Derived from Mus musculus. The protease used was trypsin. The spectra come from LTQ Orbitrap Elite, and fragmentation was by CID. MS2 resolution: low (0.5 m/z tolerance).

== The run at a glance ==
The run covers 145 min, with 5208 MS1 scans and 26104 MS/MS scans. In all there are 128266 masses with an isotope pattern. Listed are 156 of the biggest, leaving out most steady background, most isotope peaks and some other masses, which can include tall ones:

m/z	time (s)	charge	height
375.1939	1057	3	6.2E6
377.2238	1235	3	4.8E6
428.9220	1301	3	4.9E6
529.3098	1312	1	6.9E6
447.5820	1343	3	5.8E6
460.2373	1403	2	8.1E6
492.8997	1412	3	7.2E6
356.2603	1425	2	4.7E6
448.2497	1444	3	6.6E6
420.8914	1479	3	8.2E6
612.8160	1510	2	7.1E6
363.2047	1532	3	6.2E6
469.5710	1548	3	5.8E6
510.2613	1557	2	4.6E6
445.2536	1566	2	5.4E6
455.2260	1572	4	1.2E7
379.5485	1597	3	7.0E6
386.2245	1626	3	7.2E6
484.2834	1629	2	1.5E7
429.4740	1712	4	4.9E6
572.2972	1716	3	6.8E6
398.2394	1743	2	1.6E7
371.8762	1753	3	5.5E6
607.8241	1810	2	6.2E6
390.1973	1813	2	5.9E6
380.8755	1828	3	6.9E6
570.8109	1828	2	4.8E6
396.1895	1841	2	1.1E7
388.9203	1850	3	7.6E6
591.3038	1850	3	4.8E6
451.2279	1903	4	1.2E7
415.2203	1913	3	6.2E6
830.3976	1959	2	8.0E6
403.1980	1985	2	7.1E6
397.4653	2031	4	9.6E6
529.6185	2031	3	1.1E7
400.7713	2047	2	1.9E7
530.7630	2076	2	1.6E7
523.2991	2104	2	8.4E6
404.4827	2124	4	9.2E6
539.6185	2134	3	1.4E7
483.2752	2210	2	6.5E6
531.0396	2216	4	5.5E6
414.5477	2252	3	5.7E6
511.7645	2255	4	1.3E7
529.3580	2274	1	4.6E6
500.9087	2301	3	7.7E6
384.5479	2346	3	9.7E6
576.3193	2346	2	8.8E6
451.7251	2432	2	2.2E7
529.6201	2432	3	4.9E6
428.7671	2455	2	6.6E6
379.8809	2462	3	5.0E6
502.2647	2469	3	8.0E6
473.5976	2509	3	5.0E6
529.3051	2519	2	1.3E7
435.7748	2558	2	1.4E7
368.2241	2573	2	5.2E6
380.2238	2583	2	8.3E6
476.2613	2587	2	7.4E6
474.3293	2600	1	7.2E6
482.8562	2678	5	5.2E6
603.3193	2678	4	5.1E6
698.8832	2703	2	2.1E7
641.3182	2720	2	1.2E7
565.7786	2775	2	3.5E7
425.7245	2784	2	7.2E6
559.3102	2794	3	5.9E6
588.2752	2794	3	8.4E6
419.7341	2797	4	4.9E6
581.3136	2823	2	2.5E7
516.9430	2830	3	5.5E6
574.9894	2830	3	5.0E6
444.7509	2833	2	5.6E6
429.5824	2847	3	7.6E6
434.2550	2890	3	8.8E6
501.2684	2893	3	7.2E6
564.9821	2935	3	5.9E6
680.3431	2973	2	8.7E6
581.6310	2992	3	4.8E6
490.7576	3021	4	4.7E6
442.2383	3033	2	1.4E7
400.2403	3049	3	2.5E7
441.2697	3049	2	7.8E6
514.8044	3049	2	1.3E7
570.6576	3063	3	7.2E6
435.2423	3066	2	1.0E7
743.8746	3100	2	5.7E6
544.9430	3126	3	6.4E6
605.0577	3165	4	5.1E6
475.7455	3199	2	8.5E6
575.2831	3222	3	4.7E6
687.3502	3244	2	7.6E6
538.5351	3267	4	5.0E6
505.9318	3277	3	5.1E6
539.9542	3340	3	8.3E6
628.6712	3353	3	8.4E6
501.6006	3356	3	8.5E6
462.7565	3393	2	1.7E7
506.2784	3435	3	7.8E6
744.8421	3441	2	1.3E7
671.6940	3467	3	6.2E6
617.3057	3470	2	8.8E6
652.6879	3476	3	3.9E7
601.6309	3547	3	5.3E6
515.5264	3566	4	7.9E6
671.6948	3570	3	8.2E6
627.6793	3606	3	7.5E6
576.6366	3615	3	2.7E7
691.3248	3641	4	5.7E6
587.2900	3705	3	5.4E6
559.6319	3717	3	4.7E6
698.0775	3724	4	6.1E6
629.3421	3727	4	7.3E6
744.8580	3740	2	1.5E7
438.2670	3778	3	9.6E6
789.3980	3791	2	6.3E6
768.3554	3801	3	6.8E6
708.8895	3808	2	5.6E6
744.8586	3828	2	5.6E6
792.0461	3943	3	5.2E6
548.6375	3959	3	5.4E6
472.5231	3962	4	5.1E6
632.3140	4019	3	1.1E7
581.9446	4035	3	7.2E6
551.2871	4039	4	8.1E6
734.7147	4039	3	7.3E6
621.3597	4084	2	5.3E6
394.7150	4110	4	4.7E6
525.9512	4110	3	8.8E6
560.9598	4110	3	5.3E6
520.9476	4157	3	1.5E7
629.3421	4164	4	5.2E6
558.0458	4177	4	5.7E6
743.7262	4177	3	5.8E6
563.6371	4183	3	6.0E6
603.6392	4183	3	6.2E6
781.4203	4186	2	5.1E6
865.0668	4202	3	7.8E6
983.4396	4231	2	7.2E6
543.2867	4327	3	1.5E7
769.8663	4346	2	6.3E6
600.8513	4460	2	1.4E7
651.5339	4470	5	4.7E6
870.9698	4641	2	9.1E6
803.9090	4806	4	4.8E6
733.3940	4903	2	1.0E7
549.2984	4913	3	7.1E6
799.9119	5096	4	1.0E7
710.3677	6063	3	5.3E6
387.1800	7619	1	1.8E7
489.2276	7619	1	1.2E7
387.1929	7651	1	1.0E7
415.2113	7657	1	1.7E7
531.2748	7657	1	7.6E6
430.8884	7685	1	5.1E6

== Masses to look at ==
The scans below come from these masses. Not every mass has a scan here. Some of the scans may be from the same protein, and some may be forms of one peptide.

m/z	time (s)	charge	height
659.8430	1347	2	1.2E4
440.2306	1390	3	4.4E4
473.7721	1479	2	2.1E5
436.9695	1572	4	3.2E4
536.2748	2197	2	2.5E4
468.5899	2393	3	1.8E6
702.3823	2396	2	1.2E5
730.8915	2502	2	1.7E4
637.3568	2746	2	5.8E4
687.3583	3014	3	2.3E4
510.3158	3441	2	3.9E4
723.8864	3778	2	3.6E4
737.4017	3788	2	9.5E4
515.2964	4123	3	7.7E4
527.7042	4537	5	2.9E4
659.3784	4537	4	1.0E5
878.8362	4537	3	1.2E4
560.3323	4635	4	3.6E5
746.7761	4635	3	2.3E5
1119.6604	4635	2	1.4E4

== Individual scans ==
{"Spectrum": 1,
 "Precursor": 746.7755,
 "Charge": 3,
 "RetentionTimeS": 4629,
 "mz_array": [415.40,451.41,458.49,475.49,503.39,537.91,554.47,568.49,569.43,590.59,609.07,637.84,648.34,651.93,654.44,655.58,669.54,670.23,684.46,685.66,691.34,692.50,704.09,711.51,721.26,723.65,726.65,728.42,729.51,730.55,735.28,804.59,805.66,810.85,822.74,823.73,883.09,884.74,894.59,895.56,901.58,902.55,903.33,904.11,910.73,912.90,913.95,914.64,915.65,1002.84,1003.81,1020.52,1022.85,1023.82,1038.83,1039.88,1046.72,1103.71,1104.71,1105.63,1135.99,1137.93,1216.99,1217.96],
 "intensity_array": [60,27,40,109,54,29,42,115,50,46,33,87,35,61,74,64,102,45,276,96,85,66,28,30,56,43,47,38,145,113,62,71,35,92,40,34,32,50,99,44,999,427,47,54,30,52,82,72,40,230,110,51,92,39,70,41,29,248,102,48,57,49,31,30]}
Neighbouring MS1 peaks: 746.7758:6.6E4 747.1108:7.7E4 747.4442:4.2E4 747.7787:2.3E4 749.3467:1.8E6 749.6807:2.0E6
Possible peptides:
#1 LSVDLRPLKITTPLTDQTVK - 99%
Annotated peaks:
- 415.40: b4
- 475.49: y4
- 568.49: b10^2
- 669.54: b12^2
- 684.46: b6
- 685.66: b6 iso1
- 691.34: y6
- 729.51: y13^2
- 804.59: y7
- 805.66: y7 iso1
- 894.59: b8
- 895.56: b8 iso1
- 901.58: y8
- 902.55: y8 iso1
- 912.90: y16^2
- 1002.84: y9
- 1003.81: y9 iso1
- 1022.85: b9
- 1023.82: b9 iso1
- 1046.72: b19^2
- 1103.71: y10
- 1104.71: y10 iso1
- 1135.99: b10

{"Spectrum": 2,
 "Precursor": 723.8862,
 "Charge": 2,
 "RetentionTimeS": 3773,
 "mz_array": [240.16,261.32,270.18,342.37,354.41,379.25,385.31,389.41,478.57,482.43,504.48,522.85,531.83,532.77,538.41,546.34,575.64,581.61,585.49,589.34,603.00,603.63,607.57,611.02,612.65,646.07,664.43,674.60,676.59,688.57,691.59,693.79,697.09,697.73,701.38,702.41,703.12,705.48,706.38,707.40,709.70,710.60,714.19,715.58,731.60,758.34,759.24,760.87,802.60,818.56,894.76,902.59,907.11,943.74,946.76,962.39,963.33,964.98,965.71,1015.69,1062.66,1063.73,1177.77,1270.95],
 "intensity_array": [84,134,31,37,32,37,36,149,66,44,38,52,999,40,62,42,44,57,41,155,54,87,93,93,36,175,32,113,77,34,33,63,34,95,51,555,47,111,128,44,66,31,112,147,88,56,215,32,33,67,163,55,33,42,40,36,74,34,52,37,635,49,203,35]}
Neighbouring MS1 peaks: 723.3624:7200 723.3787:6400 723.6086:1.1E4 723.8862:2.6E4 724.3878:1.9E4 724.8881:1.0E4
Possible peptides:
#1 (carb)-ILDPAYQVDKGGK - 85%
Annotated peaks:
- 261.32: y3
- 385.31: b3
- 389.41: y4
- 482.43: b4
- 504.48: y5
- 531.83: y10^2
- 585.49: y6-18
- 589.34: y11^2
- 603.63: y6
- 646.07: y12^2
- 688.57: a6
- 731.60: y7
- 894.76: y8
- 943.74: b8
- 965.71: y9
- 1062.66: y10
- 1063.73: y10 iso1
- 1177.77: y11

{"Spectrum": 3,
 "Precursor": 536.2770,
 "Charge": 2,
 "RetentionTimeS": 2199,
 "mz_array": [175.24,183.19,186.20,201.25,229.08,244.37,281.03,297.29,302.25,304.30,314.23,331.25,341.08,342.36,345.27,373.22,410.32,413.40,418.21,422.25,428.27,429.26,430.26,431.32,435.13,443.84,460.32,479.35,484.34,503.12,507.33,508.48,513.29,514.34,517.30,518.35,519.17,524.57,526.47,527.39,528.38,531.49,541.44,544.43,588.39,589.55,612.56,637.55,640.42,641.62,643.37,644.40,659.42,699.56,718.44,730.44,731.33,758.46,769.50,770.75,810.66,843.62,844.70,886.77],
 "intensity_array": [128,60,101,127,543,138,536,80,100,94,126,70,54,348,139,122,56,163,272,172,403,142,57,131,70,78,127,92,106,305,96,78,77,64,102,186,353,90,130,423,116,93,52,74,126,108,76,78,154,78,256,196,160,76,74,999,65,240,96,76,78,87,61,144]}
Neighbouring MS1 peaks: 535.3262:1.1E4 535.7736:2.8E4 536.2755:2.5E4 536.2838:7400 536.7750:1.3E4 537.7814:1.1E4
Possible peptides:
#1 (carb)-AINAAGASEPK - 90%
Annotated peaks:
- 244.37: y2
- 314.23: a3
- 342.36: b3
- 373.22: y3
- 413.40: b4
- 460.32: y4
- 484.34: b5
- 527.39: prec-18^2
- 531.49: y5
- 541.44: b6
- 588.39: y6
- 612.56: b7
- 659.42: y7
- 699.56: b8
- 730.44: y8
- 731.33: y8 iso1
- 810.66: b9-18

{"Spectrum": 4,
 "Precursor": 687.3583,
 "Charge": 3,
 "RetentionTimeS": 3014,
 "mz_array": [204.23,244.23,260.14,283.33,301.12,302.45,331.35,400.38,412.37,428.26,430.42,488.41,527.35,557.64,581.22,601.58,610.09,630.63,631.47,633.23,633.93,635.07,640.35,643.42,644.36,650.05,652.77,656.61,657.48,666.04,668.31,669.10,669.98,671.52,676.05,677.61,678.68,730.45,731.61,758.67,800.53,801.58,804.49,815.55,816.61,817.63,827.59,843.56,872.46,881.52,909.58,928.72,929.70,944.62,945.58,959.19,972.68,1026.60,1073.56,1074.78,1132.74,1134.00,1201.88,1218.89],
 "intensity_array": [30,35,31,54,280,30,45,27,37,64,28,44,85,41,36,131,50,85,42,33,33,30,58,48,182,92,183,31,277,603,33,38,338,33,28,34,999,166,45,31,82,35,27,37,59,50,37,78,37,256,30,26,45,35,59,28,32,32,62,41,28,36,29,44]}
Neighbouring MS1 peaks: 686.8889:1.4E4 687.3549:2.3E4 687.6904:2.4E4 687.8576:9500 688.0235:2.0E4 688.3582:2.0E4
Possible peptides:
#1 LGKEVC(cam)LKC(cam)EISENVPGK - 99%
Annotated peaks:
- 204.23: y2
- 301.12: y3
- 428.26: b4
- 527.35: b5
- 630.63: y11^2 or y16^3
- 643.42: y6
- 650.05: y17^3
- 666.04: b11^2
- 678.68: y12-18^2
- 730.45: y7
- 731.61: y7 iso1
- 800.53: b7
- 801.58: b7 iso1
- 843.56: y8
- 881.52: y15^2
- 928.72: b8
- 945.58: y16^2
- 972.68: y9
- 1132.74: y10

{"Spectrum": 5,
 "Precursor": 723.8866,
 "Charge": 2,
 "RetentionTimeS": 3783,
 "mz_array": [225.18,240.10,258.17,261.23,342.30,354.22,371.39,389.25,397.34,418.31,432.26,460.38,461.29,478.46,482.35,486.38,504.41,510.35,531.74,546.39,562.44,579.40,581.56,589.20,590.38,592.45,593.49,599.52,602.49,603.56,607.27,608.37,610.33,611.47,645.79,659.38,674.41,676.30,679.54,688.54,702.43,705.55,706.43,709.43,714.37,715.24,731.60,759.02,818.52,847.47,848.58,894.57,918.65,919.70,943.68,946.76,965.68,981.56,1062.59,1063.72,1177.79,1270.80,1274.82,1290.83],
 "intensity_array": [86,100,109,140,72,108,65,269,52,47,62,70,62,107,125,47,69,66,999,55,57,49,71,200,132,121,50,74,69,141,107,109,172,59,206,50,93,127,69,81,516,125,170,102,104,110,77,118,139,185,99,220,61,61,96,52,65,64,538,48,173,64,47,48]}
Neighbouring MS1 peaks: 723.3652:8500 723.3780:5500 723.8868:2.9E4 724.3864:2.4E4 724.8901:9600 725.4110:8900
The same precursor as scan 2 and at about the same time. Recurring here: scan 2's y5, y6, y7, y8, y9, y10, y10^2 and y11.
Possible peptides:
#1 (carb)-ILDPAYQVDKGGK - 90%
Annotated peaks:
- 261.23: y3
- 371.39: y4-18
- 389.25: y4
- 482.35: b4
- 486.38: y5-18
- 504.41: y5
- 531.74: y10^2
- 603.56: y6
- 715.24: prec-18^2
- 731.60: y7
- 894.57: y8
- 943.68: b8
- 965.68: y9
- 1062.59: y10
- 1063.72: y10 iso1
- 1177.79: y11
- 1290.83: y12

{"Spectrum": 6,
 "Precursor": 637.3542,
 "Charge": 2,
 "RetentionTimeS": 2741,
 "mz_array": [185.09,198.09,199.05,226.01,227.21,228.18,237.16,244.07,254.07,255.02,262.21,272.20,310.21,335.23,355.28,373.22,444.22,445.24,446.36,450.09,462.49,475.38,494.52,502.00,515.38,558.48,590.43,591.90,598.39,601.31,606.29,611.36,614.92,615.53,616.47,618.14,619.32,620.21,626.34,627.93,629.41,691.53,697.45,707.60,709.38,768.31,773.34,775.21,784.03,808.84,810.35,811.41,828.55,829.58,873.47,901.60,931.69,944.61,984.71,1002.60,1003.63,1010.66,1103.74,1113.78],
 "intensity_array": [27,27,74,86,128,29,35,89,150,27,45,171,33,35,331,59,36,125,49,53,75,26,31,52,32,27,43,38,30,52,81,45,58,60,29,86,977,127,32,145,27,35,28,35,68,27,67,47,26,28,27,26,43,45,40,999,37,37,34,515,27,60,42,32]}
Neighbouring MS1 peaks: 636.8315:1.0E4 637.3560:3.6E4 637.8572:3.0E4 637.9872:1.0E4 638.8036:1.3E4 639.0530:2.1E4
Relative to scan 1, the neutral mass is about 964.61 Da lighter. The peaks in common include that scan's y4, y6, y8, y9 and y10.
Possible peptides:
#1 (cam)-ITTPLTDQTVK - 80%
Annotated peaks:
- 244.07: a2
- 254.07: b2-18
- 272.20: b2
- 355.28: b3-18
- 373.22: b3
- 475.38: y4
- 590.43: y5
- 691.53: y6
- 901.60: y8
- 984.71: y9-18
- 1002.60: y9
- 1003.63: y9 iso1
- 1010.66: b9-18
- 1103.74: y10

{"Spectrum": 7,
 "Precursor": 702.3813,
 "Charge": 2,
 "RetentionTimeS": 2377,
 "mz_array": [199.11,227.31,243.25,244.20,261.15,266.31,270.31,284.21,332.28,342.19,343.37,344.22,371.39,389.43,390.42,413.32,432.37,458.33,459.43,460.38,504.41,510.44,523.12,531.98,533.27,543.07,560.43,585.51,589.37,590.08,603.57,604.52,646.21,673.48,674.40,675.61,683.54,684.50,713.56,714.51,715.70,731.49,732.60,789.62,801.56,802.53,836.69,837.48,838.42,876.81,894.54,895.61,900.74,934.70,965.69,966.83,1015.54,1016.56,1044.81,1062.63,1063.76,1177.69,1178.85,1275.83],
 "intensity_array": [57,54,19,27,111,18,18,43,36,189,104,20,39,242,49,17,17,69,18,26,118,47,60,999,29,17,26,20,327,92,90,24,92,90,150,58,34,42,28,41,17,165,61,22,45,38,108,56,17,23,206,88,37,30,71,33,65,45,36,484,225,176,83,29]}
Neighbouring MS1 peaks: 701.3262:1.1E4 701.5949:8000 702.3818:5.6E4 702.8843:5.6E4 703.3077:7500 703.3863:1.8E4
Against scan 2, this peptide measures about 43.01 Da lighter. The peaks in common include that scan's y7, y8, y9, y10, y10^2, y11, y11^2 and y12^2. Shifted by that mass: scan 2's b3 to 342.19, b8 to 900.74.
Possible peptides:
#1 ILDPAYQVDKGGK - 99%
Annotated peaks:
- 227.31: b2
- 243.25: y3-18
- 244.20: y3-17
- 261.15: y3
- 342.19: b3
- 371.39: y4-18
- 389.43: y4
- 390.42: y4 iso1
- 504.41: y5
- 510.44: b5
- 531.98: y10^2
- 585.51: y6-18
- 589.37: y11^2
- 603.57: y6
- 604.52: y6 iso1
- 646.21: y12^2
- 673.48: b6
- 713.56: y7-18
- 714.51: y7-17
- 715.70: y7-17 iso1
- 731.49: y7
- 732.60: y7 iso1
- 801.56: b7
- 894.54: y8
- 895.61: y8 iso1
- 900.74: b8
- 965.69: y9
- 966.83: y9 iso1
- 1015.54: b9
- 1016.56: b9 iso1
- 1062.63: y10
- 1063.76: y10 iso1
- 1177.69: y11
- 1178.85: y11 iso1

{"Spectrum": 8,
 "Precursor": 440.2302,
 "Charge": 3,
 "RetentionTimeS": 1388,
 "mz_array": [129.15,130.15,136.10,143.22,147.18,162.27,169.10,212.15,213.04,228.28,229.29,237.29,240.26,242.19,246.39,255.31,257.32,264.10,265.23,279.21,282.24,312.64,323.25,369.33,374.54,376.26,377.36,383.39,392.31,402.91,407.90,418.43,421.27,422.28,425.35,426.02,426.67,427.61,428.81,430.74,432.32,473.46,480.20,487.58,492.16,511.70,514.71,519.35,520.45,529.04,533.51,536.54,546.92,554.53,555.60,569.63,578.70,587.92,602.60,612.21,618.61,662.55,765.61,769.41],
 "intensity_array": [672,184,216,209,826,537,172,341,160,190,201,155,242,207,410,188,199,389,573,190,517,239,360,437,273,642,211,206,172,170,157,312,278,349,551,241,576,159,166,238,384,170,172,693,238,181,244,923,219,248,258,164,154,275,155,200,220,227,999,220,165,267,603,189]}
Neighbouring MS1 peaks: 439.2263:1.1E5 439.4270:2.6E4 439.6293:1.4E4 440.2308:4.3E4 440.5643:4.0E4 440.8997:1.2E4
Possible peptides:
#1 (cam)-SHSGKYDLQVK - 85%
Annotated peaks:
- 136.10: imm. Y
- 147.18: y1
- 246.39: y2
- 282.24: b2
- 369.33: b3
- 374.54: y3
- 383.39: y6^2
- 473.46: b8^2
- 487.58: y4
- 519.35: y9^2
- 554.53: b5
- 602.60: y5
- 765.61: y6

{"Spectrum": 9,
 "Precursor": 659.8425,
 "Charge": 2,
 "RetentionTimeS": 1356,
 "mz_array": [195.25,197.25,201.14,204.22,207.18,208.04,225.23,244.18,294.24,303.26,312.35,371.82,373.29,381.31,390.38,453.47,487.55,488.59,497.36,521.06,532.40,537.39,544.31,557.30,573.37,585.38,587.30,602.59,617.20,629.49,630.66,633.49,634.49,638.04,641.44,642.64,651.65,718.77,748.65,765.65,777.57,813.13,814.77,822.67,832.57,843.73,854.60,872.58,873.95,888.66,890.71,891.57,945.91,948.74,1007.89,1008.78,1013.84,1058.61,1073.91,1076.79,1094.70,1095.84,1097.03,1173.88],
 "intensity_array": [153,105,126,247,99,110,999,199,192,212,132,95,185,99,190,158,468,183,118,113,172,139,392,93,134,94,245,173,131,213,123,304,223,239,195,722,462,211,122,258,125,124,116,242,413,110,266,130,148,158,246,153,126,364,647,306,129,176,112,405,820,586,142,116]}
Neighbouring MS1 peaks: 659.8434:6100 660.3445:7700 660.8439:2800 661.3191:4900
Same neutral mass as scan 8, at another charge. A modification may sit on another residue here, which would move the fragments between the two sites. Recurring here: that scan's y4, y5 and y6.
Possible peptides:
#1 SHSGK(cam)YDLQVK - 55%
#2 SHSGKYD(cam)LQVK - 15%
Annotated peaks (first sequence):
- 197.25: a2
- 207.18: b2-18
- 225.23: b2
- 294.24: b3-18
- 312.35: b3
- 487.55: y4
- 488.59: y4 iso1
- 537.39: b5-17 or b9^2
- 602.59: y5
- 765.65: y6
- 832.57: b7
- 1007.89: y8
- 1008.78: y8 iso1
- 1094.70: y9
- 1095.84: y9 iso1

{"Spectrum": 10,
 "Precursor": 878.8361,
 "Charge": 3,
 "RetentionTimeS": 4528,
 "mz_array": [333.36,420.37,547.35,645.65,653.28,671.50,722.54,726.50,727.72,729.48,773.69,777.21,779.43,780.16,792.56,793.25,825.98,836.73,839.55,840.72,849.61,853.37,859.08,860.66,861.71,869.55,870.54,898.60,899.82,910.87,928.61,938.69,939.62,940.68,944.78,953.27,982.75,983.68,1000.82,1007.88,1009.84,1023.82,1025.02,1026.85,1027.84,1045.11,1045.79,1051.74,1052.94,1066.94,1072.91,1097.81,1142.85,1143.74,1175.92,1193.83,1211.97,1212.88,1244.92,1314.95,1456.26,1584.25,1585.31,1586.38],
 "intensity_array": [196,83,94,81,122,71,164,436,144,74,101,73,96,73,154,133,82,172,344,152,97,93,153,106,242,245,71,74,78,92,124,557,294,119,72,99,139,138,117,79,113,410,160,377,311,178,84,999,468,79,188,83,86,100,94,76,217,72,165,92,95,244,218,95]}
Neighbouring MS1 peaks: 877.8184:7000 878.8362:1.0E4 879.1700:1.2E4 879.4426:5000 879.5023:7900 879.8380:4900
Possible peptides:
#1 RVGEAVNLVIPFQGKPRPELTWK - 99%
Annotated peaks:
- 333.36: y2
- 420.37: b8^2
- 547.35: y4
- 726.50: b7
- 773.69: y6
- 792.56: y13^2
- 839.55: b8
- 840.72: b8 iso1
- 898.60: y15^2
- 938.69: b9
- 939.62: b9 iso1
- 1023.82: a10
- 1026.85: y8
- 1027.84: y8 iso1
- 1051.74: b10
- 1142.85: b21-18^2
- 1193.83: y10-18
- 1211.97: y10
- 1212.88: y10 iso1
- 1244.92: b22^2

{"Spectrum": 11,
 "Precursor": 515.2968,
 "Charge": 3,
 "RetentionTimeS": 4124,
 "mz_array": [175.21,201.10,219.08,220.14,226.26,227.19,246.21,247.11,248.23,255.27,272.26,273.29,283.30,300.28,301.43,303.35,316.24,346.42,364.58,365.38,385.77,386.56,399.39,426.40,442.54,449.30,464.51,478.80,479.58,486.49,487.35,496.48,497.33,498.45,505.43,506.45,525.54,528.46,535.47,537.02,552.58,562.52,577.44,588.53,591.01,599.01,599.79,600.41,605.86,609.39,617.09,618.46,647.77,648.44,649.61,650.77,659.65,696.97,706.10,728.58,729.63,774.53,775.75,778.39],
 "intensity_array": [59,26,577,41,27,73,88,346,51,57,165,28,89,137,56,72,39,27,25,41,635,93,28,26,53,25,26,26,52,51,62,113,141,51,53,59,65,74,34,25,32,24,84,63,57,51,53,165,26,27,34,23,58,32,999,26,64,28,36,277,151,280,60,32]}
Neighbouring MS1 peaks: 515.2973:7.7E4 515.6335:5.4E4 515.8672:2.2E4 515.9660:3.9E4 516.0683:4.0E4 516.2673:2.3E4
Possible peptides:
#1 FVVELADPK(cam)LEVK - 50%
#2 FVVELADPKLE(cam)VK - 20%
Annotated peaks (first sequence):
- 219.08: a2
- 246.21: y2
- 247.11: b2
- 346.42: b3
- 385.77: y6^2
- 588.53: b5
- 649.61: y11^2
- 774.53: b7

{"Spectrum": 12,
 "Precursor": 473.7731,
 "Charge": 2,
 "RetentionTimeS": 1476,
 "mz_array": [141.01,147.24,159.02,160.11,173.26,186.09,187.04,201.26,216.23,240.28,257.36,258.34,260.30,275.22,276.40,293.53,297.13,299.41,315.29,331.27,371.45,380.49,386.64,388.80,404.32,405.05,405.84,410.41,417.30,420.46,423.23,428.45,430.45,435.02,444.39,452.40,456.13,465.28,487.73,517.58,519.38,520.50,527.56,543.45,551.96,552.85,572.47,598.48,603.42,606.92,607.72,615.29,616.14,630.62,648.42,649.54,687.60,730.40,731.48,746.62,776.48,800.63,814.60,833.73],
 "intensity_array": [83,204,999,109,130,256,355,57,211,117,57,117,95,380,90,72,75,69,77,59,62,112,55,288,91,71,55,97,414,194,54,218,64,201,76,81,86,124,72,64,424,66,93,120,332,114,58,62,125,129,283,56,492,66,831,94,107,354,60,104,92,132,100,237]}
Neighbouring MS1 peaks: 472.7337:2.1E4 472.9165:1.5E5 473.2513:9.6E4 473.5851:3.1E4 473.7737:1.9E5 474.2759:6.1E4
Compared with scan 4, this peptide measures about 1113.52 Da lighter. Shared peaks include that scan's b4, b5 and b7.
Possible peptides:
#1 LGKEVC(cam)LK - 99%
Annotated peaks:
- 147.24: y1
- 260.30: y2
- 299.41: b3
- 410.41: b4-18
- 417.30: y7^2
- 420.46: y3
- 428.45: b4
- 519.38: y4
- 520.50: y4 iso1
- 527.56: b5
- 630.62: y5-18
- 648.42: y5
- 649.54: y5 iso1
- 687.60: b6
- 776.48: y6
- 800.63: b7
- 833.73: y7

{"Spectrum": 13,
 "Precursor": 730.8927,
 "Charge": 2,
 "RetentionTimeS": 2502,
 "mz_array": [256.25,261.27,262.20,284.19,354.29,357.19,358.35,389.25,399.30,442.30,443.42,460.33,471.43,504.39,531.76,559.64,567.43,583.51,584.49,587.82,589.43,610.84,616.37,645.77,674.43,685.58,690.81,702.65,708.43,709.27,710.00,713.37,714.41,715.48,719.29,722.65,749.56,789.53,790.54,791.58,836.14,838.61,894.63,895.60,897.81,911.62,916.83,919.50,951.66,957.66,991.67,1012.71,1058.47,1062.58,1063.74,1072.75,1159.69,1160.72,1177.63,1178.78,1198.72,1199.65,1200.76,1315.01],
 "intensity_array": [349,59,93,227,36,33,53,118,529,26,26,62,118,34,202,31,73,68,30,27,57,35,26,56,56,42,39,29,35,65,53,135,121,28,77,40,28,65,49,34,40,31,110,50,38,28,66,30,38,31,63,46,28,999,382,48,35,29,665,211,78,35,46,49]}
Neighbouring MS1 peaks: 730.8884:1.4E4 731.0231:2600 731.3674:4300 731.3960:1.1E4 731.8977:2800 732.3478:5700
Against scan 7, the neutral mass is about 57.02 Da heavier. Shared peaks include that scan's y3, y4, y5, y8, y10, y10^2, y11 and y11^2. Shifted by that mass: scan 7's b2 to 284.19, b3 to 399.30, b5 to 567.43, b8 to 957.66, b9 to 1072.75.
Possible peptides:
#1 (cam)-ILDPAYQVDKGGK - 70%
Annotated peaks:
- 256.25: a2
- 261.27: y3
- 284.19: b2
- 389.25: y4
- 399.30: b3
- 504.39: y5
- 531.76: y10^2
- 567.43: b5
- 589.43: y11^2
- 713.37: y7-18 or b6-17
- 894.63: y8
- 895.60: y8 iso1
- 957.66: b8
- 1062.58: y10
- 1063.74: y10 iso1
- 1072.75: b9
- 1159.69: y11-18
- 1177.63: y11
- 1178.78: y11 iso1
- 1200.76: b10

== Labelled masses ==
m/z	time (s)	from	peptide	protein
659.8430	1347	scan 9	SHSGK(cam)YDLQVK (uncertain)	Mybpc1, if the peptide is right
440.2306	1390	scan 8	(cam)-SHSGKYDLQVK	Mybpc1
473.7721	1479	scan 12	LGKEVC(cam)LK	Mybpc1
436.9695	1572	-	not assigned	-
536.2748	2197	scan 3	(carb)-AINAAGASEPK	Mybpc1
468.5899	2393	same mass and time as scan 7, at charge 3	ILDPAYQVDKGGK	Mybpc1
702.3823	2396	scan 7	ILDPAYQVDKGGK	Mybpc1
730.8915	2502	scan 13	(cam)-ILDPAYQVDKGGK (uncertain)	Mybpc1, if the peptide is right
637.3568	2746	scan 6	(cam)-ITTPLTDQTVK (uncertain)	Mybpc1, if the peptide is right
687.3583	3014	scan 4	LGKEVC(cam)LKC(cam)EISENVPGK	Mybpc1
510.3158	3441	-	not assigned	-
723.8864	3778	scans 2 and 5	(carb)-ILDPAYQVDKGGK	Mybpc1
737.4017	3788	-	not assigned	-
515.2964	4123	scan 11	FVVELADPK(cam)LEVK (only a guess)	Mybpc1, if the peptide is right
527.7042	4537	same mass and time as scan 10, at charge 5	RVGEAVNLVIPFQGKPRPELTWK	Mybpc1
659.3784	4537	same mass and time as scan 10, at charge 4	RVGEAVNLVIPFQGKPRPELTWK	Mybpc1
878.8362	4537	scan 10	RVGEAVNLVIPFQGKPRPELTWK	Mybpc1
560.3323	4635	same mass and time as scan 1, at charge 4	LSVDLRPLKITTPLTDQTVK	Mybpc1
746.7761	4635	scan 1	LSVDLRPLKITTPLTDQTVK	Mybpc1
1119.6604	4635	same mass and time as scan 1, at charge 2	LSVDLRPLKITTPLTDQTVK	Mybpc1

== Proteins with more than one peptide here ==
- Scans 1, 2, 3, 4, 5, 7, 8, 10 and 12: 7 peptides of Myosin-binding protein C, slow-type (Mybpc1, A0A571BEN1). These scans cover residues 244-256, 413-450, 781-791, 821-843 and 873-883 of its 1139 residues. Scans 6, 9, 11 and 13 may belong here too.